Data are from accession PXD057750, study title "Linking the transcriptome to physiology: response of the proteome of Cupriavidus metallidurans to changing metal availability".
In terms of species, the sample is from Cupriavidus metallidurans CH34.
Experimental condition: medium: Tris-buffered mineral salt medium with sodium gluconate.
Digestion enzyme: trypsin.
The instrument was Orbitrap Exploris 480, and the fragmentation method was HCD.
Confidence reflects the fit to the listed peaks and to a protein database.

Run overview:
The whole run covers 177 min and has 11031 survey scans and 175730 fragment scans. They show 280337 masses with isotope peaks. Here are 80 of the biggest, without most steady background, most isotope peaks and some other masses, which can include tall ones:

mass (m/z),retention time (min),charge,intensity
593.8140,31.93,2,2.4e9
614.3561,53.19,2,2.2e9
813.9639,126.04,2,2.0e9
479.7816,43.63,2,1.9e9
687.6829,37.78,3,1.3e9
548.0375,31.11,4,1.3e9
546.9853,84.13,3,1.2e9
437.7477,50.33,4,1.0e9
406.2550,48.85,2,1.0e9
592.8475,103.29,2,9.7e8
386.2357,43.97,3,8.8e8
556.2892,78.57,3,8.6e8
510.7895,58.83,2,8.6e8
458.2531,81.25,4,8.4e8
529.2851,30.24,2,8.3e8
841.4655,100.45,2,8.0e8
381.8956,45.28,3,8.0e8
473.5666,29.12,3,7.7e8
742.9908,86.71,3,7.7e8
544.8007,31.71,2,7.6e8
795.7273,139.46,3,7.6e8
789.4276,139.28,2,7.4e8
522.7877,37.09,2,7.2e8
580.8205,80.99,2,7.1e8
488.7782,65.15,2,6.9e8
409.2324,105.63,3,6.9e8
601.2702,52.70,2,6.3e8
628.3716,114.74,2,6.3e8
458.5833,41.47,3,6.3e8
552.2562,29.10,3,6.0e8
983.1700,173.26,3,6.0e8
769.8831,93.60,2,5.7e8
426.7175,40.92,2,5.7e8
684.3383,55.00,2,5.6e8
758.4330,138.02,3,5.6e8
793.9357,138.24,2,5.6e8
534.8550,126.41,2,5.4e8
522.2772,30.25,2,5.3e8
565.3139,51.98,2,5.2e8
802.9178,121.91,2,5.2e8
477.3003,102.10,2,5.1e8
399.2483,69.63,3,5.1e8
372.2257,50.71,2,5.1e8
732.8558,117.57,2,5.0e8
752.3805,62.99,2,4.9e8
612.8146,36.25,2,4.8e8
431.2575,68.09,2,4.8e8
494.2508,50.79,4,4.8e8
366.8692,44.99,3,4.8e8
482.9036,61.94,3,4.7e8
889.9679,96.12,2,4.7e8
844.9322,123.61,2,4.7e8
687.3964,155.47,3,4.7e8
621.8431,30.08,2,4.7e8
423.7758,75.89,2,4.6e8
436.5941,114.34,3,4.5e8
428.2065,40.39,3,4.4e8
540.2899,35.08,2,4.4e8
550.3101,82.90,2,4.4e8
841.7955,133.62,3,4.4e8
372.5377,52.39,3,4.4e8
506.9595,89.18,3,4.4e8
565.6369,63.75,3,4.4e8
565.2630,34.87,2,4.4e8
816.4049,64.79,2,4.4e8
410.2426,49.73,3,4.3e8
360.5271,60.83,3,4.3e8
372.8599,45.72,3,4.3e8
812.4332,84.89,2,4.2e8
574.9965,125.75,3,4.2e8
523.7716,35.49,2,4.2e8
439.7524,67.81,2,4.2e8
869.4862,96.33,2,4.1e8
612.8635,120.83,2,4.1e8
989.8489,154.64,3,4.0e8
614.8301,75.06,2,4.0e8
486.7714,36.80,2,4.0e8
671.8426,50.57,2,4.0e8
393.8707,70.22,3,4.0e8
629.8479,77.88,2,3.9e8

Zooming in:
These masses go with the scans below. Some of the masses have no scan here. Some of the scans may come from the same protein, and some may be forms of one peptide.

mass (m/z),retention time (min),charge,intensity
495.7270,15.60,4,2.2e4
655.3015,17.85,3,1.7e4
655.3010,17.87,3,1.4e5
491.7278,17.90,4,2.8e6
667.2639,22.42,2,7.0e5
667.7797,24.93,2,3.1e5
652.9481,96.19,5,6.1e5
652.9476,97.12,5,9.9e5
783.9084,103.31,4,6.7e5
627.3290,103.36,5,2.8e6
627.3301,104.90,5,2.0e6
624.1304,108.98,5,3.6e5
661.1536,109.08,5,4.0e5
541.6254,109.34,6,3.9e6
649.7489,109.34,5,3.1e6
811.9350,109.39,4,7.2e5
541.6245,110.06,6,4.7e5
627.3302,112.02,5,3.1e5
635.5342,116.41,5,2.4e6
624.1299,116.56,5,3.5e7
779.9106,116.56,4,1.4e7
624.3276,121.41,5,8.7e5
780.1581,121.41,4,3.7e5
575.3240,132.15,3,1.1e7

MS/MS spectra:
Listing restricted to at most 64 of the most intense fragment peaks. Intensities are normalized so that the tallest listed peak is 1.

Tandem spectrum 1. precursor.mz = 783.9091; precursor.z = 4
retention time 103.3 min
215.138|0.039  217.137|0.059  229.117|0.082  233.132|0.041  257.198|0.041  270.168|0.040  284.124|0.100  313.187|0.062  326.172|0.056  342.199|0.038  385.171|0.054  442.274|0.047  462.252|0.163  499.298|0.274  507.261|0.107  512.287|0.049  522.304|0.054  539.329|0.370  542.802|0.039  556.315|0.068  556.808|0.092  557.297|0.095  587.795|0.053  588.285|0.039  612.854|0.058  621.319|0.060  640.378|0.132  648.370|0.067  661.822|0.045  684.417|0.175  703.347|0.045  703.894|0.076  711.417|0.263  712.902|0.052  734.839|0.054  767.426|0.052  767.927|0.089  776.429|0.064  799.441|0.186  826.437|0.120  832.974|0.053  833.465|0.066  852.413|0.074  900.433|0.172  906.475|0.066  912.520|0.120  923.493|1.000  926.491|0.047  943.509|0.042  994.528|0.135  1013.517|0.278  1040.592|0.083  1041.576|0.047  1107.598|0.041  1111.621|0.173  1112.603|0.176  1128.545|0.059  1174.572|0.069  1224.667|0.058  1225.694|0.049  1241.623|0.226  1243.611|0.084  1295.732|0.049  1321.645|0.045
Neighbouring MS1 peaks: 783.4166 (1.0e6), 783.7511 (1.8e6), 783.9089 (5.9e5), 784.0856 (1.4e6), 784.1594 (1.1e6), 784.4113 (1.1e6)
Suggested sequence: KKPVEFGSADDFM[+15.9949]LQQAIAQLDGKPVQR
Posterior probability: 90%
Other possibilities: none close
From: C-terminal processing peptidase (ctpA, Q1LRU0)
Ion assignments: 257.198: b2; 313.187: int(QAI); 326.172: int(PVE); 499.298: y4; 512.287: y9-NH3++; 556.315: y10++; 587.795: b11++; 612.854: y11++; 648.370: y12++; 684.417: y6; 703.894: y13-NH3++; 711.417: b6-H2O; 734.839: b13++; 767.426: y14-H2O++; 767.927: y14-NH3++; 776.429: y14++; 799.441: y7; 832.974: y15++; 912.520: y8; 1040.592: y9; 1111.621: y10; 1174.572: b11; 1295.732: y12; 1321.645: b12

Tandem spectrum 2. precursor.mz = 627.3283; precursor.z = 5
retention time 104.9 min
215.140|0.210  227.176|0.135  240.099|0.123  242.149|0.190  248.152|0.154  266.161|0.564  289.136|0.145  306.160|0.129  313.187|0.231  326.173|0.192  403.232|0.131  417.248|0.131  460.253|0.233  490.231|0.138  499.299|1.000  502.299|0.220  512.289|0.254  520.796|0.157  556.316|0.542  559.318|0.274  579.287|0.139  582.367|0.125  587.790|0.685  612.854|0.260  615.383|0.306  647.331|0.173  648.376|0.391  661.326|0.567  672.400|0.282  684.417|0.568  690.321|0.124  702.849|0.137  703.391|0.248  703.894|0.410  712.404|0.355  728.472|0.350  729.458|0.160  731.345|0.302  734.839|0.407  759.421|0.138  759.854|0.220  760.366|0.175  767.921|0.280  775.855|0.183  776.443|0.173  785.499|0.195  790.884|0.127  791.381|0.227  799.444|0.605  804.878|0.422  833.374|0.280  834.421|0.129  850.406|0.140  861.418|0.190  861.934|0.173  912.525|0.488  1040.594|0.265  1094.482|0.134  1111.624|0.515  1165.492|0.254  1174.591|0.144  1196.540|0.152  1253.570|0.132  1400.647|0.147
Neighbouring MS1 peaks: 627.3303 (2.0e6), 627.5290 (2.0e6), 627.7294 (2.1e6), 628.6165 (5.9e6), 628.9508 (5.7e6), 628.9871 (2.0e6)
Same neutral mass as scan 1, in a different charge state, but 2 min later. The peaks in common include that scan's y7, y8, y9, y10, y10++, y11++, y12++ and y14++.
Suggested sequence: KKPVEFGSADDFM[+15.9949]LQQAIAQLDGKPVQR
Posterior probability: 99%
Other possibilities: none close
From: C-terminal processing peptidase (ctpA, Q1LRU0)
Ion assignments: 242.149: int(LQ); 313.187: int(QAI); 326.173: int(PVE); 490.231: b13+++; 499.299: y4; 512.289: y9-NH3++; 520.796: y9++; 556.316: y10++; 582.367: b5; 587.790: b11++; 612.854: y11++; 648.376: y12++; 661.326: b12++; 684.417: y6; 703.391: y13-H2O++; 703.894: y13-NH3++; 712.404: y13++; 734.839: b13++; 767.921: y14-NH3++; 776.443: y14++; 791.381: b14++; 799.444: y7; 912.525: y8; 1040.594: y9; 1111.624: y10

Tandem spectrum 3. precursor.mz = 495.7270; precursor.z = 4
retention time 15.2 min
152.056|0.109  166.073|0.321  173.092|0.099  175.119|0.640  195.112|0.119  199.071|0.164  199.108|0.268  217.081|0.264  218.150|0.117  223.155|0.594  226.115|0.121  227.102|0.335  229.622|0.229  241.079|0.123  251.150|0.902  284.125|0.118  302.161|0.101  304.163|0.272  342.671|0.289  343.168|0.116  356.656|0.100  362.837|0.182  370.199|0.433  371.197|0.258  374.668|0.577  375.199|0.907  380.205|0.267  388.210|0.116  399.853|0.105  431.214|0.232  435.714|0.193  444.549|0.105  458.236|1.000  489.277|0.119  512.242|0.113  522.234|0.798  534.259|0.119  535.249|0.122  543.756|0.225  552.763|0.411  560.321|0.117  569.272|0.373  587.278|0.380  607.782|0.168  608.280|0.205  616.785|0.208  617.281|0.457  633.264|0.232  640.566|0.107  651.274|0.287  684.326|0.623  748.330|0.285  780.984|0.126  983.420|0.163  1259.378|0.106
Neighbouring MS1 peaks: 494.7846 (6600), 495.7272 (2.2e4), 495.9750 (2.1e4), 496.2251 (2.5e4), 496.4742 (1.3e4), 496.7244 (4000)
Suggested sequence: HLHNKQESEEPEM[+15.9949]AER
Posterior probability: 99%
Other possibilities: none close
From: C-terminal processing peptidase (ctpA, Q1LRU0)
Ion assignments: 175.119: y1; 199.071: int(ES-H2O); 199.108: int(EP-CO); 217.081: int(ES); 223.155: a2; 227.102: int(EP); 251.150: b2; 304.163: y2; 342.671: y6-CH4SO++; 370.199: b3-H2O; 371.197: b6-NH3++; 374.668: y6++; 375.199: y3; 380.205: int(HNK); 388.210: b3; 435.714: b7-NH3++; 458.236: y4-CH4SO; 522.234: y4; 543.756: b9-NH3++; 587.278: y5-CH4SO; 607.782: b10-H2O++; 608.280: b10-NH3++; 616.785: b10++; 633.264: y5-H2O; 651.274: y5; 748.330: y6

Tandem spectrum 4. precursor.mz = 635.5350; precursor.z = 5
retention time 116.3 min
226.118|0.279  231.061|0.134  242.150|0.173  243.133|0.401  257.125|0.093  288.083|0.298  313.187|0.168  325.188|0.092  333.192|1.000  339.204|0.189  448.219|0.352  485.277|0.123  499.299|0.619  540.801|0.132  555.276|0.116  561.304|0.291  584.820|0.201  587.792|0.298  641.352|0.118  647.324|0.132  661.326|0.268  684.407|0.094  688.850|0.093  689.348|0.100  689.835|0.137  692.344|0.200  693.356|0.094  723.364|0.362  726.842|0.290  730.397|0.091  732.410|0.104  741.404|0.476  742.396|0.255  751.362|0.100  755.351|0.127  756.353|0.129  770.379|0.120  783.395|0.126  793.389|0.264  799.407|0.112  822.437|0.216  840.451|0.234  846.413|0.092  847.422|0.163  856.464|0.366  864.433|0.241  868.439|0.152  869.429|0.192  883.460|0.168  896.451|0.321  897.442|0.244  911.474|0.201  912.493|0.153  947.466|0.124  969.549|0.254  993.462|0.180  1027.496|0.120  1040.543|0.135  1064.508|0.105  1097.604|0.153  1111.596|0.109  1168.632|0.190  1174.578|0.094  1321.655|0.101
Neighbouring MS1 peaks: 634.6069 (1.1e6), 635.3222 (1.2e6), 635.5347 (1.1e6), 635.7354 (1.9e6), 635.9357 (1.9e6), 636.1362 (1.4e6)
Suggested sequence: KKPVEFGSADDFMLQQAIAQLDGK[+57.0215]PVQR
Posterior probability: 35%
Other possibilities: other (65%)
From: C-terminal processing peptidase (ctpA, Q1LRU0), if the peptide is right
Ion assignments: 313.187: int(QAI); 325.188: int(PVQ); 485.277: y8++; 499.299: y4; 540.801: y9-NH3++; 584.820: y10++; 587.792: b11++; 661.326: b12++; 684.407: y5; 726.842: b13++; 732.410: y13-NH3++; 783.395: b14++; 847.422: b15++; 856.464: y7; 969.549: y8; 1097.604: y9; 1168.632: y10; 1174.578: b11; 1321.655: b12

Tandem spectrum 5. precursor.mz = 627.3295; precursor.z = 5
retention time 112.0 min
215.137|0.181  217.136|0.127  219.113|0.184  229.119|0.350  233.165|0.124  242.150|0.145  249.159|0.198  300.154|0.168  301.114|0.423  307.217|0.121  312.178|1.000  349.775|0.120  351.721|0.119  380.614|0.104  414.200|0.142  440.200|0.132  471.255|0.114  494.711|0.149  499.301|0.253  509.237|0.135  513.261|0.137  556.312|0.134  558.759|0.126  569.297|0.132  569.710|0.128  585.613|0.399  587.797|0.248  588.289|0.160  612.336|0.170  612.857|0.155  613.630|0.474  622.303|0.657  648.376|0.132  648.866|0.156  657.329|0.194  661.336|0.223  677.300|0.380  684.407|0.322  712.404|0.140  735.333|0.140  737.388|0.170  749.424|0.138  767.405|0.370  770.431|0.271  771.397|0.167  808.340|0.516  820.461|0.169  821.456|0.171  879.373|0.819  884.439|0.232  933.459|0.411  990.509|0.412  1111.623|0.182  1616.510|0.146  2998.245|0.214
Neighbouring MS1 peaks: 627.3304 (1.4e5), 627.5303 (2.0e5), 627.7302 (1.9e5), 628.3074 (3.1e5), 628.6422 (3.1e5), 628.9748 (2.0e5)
The same neutral mass as scan 1, at another charge, but 9 min later. Recurring here: scan 1's b11++, y4, y6, y10, y10++, y11++ and y12++.
Suggested sequence: KKPVEFGSADDFM[+15.9949]LQQAIAQLDGKPVQR
Posterior probability: 90%
Other possibilities: none close
From: C-terminal processing peptidase (ctpA, Q1LRU0)
Ion assignments: 499.301: y4; 556.312: y10++; 587.797: b11++; 612.857: y11++; 648.376: y12++; 661.336: b12++; 684.407: y6; 712.404: y13++; 1111.623: y10

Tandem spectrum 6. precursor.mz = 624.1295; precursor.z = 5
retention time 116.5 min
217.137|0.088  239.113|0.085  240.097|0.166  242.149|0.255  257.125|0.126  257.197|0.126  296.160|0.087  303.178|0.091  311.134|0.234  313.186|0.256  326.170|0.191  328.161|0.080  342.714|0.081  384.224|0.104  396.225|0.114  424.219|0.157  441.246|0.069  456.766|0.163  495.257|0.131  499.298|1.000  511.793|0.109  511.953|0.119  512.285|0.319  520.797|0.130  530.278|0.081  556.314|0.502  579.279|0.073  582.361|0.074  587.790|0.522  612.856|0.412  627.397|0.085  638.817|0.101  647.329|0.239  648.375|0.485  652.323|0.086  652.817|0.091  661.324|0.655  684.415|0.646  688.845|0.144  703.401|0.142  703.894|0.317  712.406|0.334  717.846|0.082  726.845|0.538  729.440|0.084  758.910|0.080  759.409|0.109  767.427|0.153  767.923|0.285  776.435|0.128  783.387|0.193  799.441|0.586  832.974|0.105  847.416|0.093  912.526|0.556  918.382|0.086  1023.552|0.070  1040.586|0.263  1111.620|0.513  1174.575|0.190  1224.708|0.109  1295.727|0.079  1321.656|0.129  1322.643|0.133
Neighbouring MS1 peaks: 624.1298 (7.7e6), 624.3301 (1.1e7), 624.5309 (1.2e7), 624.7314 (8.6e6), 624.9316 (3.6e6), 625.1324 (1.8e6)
Against scan 2, the neutral mass is about 15.99 Da lighter. Recurring here: scan 2's y9, y9++, y10, y10++, y11++, y12++, y13++ and y14++. Moved by the same mass, divided by the ion's charge: that scan's b13++ to 726.845, b14++ to 783.387.
Suggested sequence: KKPVEFGSADDFMLQQAIAQLDGKPVQR
Posterior probability: 99%
Other possibilities: none close
From: C-terminal processing peptidase (ctpA, Q1LRU0)
Ion assignments: 242.149: int(LQ); 257.125: int(QQ); 257.197: b2; 303.178: y2; 313.186: int(QAI); 326.170: int(PVE); 328.161: int(QQA); 342.714: y6++; 384.224: int(QAIA); 441.246: int(LQQA); 456.766: y8++; 499.298: y4; 511.793: y9-H2O++; 512.285: y9-NH3++; 520.797: y9++; 530.278: b10++; 556.314: y10++; 579.279: b11-NH3++; 582.361: b5; 587.790: b11++; 612.856: y11++; 627.397: y5; 648.375: y12++; 652.323: b12-H2O++; 652.817: b12-NH3++; 661.324: b12++; 684.415: y6; 703.401: y13-H2O++; 703.894: y13-NH3++; 712.406: y13++; 717.846: b13-H2O++; 726.845: b13++; 767.427: y14-H2O++; 767.923: y14-NH3++; 776.435: y14++; 783.387: b14++; 799.441: y7; 832.974: y15++; 847.416: b15++; 912.526: y8; 1023.552: y9-NH3; 1040.586: y9; 1111.620: y10; 1174.575: b11; 1224.708: y11

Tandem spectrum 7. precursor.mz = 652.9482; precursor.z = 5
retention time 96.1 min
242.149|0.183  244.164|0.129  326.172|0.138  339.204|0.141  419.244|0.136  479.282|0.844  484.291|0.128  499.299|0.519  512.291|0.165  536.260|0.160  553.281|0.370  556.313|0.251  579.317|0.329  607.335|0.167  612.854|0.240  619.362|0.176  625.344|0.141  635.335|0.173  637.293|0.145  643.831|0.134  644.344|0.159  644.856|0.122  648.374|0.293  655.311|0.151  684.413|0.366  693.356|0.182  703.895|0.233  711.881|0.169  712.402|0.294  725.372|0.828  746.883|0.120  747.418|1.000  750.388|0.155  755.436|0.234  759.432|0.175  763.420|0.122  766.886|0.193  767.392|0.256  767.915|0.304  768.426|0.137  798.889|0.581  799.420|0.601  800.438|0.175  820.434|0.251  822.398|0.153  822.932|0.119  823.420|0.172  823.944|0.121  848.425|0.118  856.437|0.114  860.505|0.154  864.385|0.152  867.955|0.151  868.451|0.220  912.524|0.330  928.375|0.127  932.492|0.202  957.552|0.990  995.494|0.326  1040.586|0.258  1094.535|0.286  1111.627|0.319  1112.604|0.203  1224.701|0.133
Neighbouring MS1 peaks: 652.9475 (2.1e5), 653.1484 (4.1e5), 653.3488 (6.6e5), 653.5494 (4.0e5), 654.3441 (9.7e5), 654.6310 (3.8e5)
Relative to scan 5, this peptide measures about 128.09 Da heavier. The peaks in common include scan 5's y4, y6, y10, y10++, y11++, y12++ and y13++. Shifted by that mass, divided by the ion's charge: that scan's b12++ to 725.372 (b13++ here).
Suggested sequence: KKKPVEFGSADDFM[+15.9949]LQQAIAQLDGKPVQR
Posterior probability: 90%
Other possibilities: none close
From: C-terminal processing peptidase (ctpA, Q1LRU0)
Ion assignments: 326.172: int(PVE); 499.299: y4; 556.313: y10++; 612.854: y11++; 648.374: y12++; 684.413: y6; 703.895: y13-NH3++; 712.402: y13++; 725.372: b13++; 767.915: y14-NH3++; 798.889: b14++; 912.524: y8; 1040.586: y9; 1111.627: y10; 1224.701: y11

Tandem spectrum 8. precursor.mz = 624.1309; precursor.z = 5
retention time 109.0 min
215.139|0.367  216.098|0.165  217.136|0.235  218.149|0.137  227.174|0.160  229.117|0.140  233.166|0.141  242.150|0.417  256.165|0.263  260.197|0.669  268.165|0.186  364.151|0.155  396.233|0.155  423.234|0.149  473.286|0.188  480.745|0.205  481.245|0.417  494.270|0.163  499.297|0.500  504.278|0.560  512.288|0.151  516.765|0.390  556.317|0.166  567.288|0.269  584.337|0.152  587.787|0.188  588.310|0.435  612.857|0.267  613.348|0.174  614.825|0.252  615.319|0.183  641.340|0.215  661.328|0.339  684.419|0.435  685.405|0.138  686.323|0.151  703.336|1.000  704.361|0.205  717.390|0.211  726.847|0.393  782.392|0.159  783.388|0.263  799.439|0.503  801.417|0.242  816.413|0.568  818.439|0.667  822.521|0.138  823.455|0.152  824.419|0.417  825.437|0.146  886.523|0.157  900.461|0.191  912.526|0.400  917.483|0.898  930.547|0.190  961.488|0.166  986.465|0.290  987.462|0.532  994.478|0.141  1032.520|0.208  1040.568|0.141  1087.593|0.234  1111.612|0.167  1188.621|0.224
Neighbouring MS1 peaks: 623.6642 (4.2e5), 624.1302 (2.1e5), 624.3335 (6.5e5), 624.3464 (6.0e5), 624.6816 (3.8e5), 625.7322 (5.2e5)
Same precursor as scan 6, but 7 min earlier. Recurring here: that scan's y4, y6, y7, y8, y9, y10, y10++ and y11++.
Suggested sequence: KKPVEFGSADDFMLQQAIAQLDGKPVQR
Posterior probability: 90%
Other possibilities: none close
From: C-terminal processing peptidase (ctpA, Q1LRU0)
Ion assignments: 216.098: int(GSA); 256.165: int(AIA); 499.297: y4; 512.288: y9-NH3++; 556.317: y10++; 587.787: b11++; 612.857: y11++; 661.328: b12++; 684.419: y6; 726.847: b13++; 783.388: b14++; 799.439: y7; 912.526: y8; 1040.568: y9; 1111.612: y10

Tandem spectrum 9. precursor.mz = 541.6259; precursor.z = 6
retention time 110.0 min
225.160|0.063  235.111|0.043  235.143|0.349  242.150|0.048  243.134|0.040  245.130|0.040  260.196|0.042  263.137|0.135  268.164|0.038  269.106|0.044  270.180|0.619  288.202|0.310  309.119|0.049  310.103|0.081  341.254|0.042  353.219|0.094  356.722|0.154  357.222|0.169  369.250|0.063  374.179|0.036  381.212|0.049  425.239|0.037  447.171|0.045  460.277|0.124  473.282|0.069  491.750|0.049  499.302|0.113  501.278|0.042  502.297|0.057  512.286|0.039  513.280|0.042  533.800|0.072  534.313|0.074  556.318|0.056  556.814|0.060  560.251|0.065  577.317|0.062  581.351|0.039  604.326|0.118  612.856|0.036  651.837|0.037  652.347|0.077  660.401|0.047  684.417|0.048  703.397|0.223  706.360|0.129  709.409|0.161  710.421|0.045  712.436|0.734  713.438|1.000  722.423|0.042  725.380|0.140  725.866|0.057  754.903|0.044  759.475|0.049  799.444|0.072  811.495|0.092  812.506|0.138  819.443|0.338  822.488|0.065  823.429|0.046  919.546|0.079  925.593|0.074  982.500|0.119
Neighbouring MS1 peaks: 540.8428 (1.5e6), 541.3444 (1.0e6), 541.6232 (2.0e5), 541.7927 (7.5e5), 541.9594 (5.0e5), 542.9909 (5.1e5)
Suggested sequence: unassigned

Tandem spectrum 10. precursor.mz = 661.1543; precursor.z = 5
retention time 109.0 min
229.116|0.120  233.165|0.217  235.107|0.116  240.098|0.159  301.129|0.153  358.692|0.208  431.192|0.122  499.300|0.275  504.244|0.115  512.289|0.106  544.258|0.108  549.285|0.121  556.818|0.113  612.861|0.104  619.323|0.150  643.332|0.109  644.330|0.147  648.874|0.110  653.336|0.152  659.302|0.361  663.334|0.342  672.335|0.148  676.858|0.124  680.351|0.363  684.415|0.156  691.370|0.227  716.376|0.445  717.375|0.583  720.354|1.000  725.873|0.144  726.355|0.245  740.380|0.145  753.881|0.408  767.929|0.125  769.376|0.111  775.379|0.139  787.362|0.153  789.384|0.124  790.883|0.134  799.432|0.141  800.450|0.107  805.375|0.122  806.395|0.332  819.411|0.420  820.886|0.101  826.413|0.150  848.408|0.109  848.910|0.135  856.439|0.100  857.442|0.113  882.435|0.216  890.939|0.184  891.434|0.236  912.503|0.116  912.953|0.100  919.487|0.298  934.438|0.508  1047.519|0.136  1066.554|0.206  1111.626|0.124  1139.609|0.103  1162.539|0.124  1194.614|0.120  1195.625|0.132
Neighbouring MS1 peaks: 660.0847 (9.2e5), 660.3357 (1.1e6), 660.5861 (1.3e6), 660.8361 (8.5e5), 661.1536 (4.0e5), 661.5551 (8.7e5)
Suggested sequence: KK[+57.0215]KPVEFGSADDFMLQQAIAQLDGKPVQR
Posterior probability: 15%
Other possibilities: KKK[+57.0215]PVEFGSADDFMLQQAIAQLDGKPVQR (10%); K[+57.0215]KKPVEFGSADDFMLQQAIAQLDGKPVQR (10%); other (65%)
The doubt is over which residue is modified.
From: C-terminal processing peptidase (ctpA, Q1LRU0), if the peptide is right
Ion assignments, assuming the first: 499.300: y4; 512.289: y9-NH3++; 556.818: b10-NH3++; 612.861: y11++; 680.351: b12++; 684.415: y6; 753.881: b13++; 767.929: y14-NH3++; 799.432: y7; 819.411: b14++; 1111.626: y10; 1194.614: y22++; 1195.625: b21++

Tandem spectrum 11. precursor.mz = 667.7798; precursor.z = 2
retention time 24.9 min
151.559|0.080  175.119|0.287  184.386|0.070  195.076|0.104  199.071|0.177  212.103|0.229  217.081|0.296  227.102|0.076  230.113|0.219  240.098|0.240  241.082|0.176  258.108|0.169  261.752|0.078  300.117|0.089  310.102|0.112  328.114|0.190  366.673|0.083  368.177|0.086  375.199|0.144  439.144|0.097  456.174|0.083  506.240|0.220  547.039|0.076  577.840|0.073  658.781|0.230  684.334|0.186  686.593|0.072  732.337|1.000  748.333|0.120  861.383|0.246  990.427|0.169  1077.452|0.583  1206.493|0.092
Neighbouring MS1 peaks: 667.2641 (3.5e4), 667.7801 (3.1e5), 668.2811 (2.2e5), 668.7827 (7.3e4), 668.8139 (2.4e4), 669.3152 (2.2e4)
Suggested sequence: QESEEPEMAER
Posterior probability: 99%
Other possibilities: none close
From: C-terminal processing peptidase (ctpA, Q1LRU0)
Ion assignments: 175.119: y1; 199.071: int(ES-H2O); 217.081: int(ES); 227.102: int(EP); 230.113: a2; 240.098: b2-H2O; 241.082: b2-NH3; 258.108: b2; 328.114: b3-NH3; 366.673: y6++; 375.199: y3; 456.174: b4-H2O; 506.240: y4; 658.781: precursor-H2O++; 732.337: y6; 861.383: y7; 990.427: y8; 1077.452: y9; 1206.493: y10

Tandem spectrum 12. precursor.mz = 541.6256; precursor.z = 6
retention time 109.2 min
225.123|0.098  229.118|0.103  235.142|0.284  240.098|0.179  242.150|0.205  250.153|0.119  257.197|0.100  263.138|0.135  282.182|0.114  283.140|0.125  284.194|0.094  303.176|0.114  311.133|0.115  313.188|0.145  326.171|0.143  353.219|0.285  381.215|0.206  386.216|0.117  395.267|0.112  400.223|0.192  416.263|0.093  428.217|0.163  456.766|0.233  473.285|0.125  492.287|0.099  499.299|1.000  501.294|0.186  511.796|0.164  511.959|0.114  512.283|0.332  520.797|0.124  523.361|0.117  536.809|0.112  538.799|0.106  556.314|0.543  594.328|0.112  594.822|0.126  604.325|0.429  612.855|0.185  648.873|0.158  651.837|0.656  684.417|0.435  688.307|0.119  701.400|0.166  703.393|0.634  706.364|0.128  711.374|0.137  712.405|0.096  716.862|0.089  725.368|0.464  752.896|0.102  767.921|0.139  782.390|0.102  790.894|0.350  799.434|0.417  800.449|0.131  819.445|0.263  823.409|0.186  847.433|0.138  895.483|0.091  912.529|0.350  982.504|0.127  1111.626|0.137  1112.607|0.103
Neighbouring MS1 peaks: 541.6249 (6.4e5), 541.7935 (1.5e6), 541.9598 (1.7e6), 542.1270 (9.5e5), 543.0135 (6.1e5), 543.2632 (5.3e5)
Against scan 7, this peptide measures about 15.99 Da lighter. Shared peaks include scan 7's b13++, y4, y6, y8, y10, y10++, y11++ and y13++. Shifted by that mass, divided by the ion's charge: scan 7's b14++ to 790.894.
Suggested sequence: KKKPVEFGSADDFMLQQAIAQLDGKPVQR
Posterior probability: 99%
Other possibilities: none close
From: C-terminal processing peptidase (ctpA, Q1LRU0)
Ion assignments: 229.118: int(VE); 242.150: int(LQ); 250.153: y4++; 257.197: b2; 303.176: y2; 313.188: int(QAI); 326.171: int(PVE); 400.223: y7++; 428.217: int(AQLD); 456.766: y8++; 492.287: b9-H2O++; 499.299: y4; 501.294: b9++; 511.796: y9-H2O++; 512.283: y9-NH3++; 520.797: y9++; 536.809: b10++; 556.314: y10++; 594.328: b11++; 612.855: y11++; 651.837: b12++; 684.417: y6; 703.393: y13-H2O++; 712.405: y13++; 716.862: b13-NH3++; 725.368: b13++; 767.921: y14-NH3++; 782.390: b14-NH3++; 790.894: b14++; 799.434: y7; 847.433: b15++; 895.483: y8-NH3; 912.529: y8; 1111.626: y10

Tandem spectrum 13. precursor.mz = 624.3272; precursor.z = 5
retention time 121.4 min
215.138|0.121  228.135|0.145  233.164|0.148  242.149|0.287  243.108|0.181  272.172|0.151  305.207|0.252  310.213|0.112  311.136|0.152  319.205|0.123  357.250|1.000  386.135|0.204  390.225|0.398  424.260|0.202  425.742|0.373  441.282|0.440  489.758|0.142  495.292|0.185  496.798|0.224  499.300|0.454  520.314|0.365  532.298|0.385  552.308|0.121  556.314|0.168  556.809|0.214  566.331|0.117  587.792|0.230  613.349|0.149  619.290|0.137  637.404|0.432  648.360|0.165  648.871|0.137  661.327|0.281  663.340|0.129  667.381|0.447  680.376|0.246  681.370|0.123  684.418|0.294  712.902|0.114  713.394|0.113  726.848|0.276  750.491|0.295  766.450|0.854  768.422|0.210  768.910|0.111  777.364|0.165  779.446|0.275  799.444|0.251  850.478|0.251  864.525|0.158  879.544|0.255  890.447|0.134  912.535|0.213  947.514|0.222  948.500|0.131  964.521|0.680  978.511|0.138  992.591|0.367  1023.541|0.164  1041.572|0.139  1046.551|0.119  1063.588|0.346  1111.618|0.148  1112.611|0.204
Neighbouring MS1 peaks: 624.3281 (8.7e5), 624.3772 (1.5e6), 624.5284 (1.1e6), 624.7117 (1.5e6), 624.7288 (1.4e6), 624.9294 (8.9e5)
Relative to scan 8, the neutral mass is about 0.98 Da heavier. The peaks in common include scan 8's b11++, b12++, b13++, y4, y6, y7 and y8. Shifted by that mass, divided by the ion's charge: that scan's y9 to 1041.572, y10 to 1112.611, y10++ to 556.809, y11++ to 613.349.
Suggested sequence: KKPVEFGSADDFMLQQAIAQ[+0.9840]LDGKPVQR
Posterior probability: 90%
Other possibilities: none close
From: C-terminal processing peptidase (ctpA, Q1LRU0)
Ion assignments: 499.300: y4; 556.809: y10++; 587.792: b11++; 613.349: y11++; 648.871: y12++; 661.327: b12++; 684.418: y6; 712.902: y13++; 726.848: b13++; 768.422: y14-NH3++; 799.444: y7; 912.535: y8; 1041.572: y9; 1112.611: y10

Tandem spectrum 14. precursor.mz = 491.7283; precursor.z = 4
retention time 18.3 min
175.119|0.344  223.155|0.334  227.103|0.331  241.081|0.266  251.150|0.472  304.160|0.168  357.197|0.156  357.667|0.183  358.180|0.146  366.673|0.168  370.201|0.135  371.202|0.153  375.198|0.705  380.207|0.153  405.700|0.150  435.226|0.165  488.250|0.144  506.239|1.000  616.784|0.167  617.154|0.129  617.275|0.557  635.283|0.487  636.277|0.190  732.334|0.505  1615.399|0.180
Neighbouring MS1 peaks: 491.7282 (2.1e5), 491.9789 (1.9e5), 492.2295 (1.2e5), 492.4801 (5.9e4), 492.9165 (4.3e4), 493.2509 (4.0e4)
Against scan 3, this peptide measures about 15.99 Da lighter. Shared peaks include scan 3's b2, b10++, y1, y2 and y3. Moved by the same mass, divided by the ion's charge: that scan's y4 to 506.239, y5 to 635.283, y6 to 732.334, y6++ to 366.673.
Suggested sequence: HLHNKQESEEPEMAER
Posterior probability: 90%
Other possibilities: none close
From: C-terminal processing peptidase (ctpA, Q1LRU0)
Ion assignments: 175.119: y1; 223.155: a2; 227.103: int(EP); 251.150: b2; 304.160: y2; 357.667: y6-H2O++; 366.673: y6++; 370.201: b3-H2O; 371.202: int(NKQ); 375.198: y3; 380.207: int(HNK); 435.226: b7-H2O++; 506.239: y4; 616.784: b10++; 617.275: y5-H2O; 635.283: y5; 732.334: y6

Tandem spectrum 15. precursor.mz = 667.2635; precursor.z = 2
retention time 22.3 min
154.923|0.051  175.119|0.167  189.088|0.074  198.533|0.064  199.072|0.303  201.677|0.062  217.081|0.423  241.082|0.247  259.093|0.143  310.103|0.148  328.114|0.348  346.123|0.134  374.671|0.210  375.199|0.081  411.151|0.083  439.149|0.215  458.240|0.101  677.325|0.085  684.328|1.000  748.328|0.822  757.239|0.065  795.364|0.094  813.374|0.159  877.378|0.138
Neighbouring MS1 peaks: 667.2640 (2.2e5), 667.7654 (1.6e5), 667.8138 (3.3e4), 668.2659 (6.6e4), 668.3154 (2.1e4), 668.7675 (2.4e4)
Against scan 3, this peptide measures about 646.37 Da lighter. The peaks in common include that scan's y1, y3, y6 and y6++.
Suggested sequence: [-17.0265]-QESEEPEM[+15.9949]AER
Posterior probability: 99%
Other possibilities: none close
From: C-terminal processing peptidase (ctpA, Q1LRU0)
Ion assignments: 175.119: y1; 189.088: int(ES-CO); 199.072: int(ES-H2O); 217.081: int(ES); 241.082: b2; 259.093: int(EE); 310.103: b3-H2O; 328.114: b3; 346.123: int(ESE); 374.671: y6++; 375.199: y3; 439.149: b4-H2O; 684.328: y6-CH4SO; 748.328: y6; 813.374: y7-CH4SO; 877.378: y7

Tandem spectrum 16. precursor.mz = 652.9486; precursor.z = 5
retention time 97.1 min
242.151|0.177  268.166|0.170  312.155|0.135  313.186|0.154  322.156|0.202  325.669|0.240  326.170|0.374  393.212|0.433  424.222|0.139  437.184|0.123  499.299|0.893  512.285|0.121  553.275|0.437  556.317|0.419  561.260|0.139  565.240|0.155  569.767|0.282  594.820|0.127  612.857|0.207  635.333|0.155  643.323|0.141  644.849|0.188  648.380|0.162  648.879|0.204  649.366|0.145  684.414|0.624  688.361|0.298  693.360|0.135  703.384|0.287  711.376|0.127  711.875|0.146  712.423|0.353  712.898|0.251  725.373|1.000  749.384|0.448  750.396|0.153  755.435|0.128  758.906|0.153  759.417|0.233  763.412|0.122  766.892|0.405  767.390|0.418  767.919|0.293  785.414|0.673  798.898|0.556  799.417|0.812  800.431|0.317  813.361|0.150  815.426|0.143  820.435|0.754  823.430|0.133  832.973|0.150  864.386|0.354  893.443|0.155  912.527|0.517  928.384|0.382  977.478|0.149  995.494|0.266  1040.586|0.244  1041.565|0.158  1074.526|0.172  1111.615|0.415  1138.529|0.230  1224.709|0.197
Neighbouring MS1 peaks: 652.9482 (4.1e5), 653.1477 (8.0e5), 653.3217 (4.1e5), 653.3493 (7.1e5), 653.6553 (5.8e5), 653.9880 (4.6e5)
Same precursor as scan 7. The peaks in common include that scan's y6, y8, y9, y10, y10++, y11, y11++ and y12++.
Suggested sequence: KKKPVEFGSADDFM[+15.9949]LQQAIAQLDGKPVQR
Posterior probability: 90%
Other possibilities: none close
From: C-terminal processing peptidase (ctpA, Q1LRU0)
Ion assignments: 313.186: int(QAI); 326.170: int(PVE); 499.299: y4; 512.285: y9-NH3++; 556.317: y10++; 612.857: y11++; 643.323: b12-NH3++; 648.380: y12++; 648.879: y12++ isotope; 684.414: y6; 725.373: b13++; 767.919: y14-NH3++; 798.898: b14++; 832.973: y15++; 912.527: y8; 1040.586: y9; 1111.615: y10; 1224.709: y11

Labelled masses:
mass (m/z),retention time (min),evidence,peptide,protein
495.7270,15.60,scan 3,HLHNKQESEEPEM[+15.9949]AER,ctpA
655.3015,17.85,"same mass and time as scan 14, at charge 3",HLHNKQESEEPEMAER,ctpA
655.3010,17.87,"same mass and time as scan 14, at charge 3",HLHNKQESEEPEMAER,ctpA
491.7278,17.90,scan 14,HLHNKQESEEPEMAER,ctpA
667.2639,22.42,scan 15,[-17.0265]-QESEEPEM[+15.9949]AER,ctpA
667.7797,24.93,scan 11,QESEEPEMAER,ctpA
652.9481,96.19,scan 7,KKKPVEFGSADDFM[+15.9949]LQQAIAQLDGKPVQR,ctpA
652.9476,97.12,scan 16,KKKPVEFGSADDFM[+15.9949]LQQAIAQLDGKPVQR,ctpA
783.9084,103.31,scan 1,KKPVEFGSADDFM[+15.9949]LQQAIAQLDGKPVQR,ctpA
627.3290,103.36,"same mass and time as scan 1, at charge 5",KKPVEFGSADDFM[+15.9949]LQQAIAQLDGKPVQR,ctpA
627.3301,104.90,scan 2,KKPVEFGSADDFM[+15.9949]LQQAIAQLDGKPVQR,ctpA
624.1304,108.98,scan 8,KKPVEFGSADDFMLQQAIAQLDGKPVQR,ctpA
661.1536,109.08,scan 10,KK[+57.0215]KPVEFGSADDFMLQQAIAQLDGKPVQR (only a guess),"ctpA, if the peptide is right"
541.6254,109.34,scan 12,KKKPVEFGSADDFMLQQAIAQLDGKPVQR,ctpA
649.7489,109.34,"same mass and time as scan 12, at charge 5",KKKPVEFGSADDFMLQQAIAQLDGKPVQR,ctpA
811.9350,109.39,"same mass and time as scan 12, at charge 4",KKKPVEFGSADDFMLQQAIAQLDGKPVQR,ctpA
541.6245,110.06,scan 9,unknown,-
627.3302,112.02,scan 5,KKPVEFGSADDFM[+15.9949]LQQAIAQLDGKPVQR,ctpA
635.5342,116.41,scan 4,KKPVEFGSADDFMLQQAIAQLDGK[+57.0215]PVQR (only a guess),"ctpA, if the peptide is right"
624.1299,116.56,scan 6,KKPVEFGSADDFMLQQAIAQLDGKPVQR,ctpA
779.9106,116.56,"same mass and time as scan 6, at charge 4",KKPVEFGSADDFMLQQAIAQLDGKPVQR,ctpA
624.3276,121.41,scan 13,KKPVEFGSADDFMLQQAIAQ[+0.9840]LDGKPVQR,ctpA
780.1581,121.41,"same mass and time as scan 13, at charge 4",KKPVEFGSADDFMLQQAIAQ[+0.9840]LDGKPVQR,ctpA
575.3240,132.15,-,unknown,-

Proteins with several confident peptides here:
- Scans 1, 2, 3, 5, 6, 7, 8, 11, 12, 13, 14, 15 and 16: 4 peptides of C-terminal processing peptidase (ctpA, Q1LRU0). These scans cover residues 403-418 and 446-474 of its 535 residues. Scans 4 and 10 may belong here too.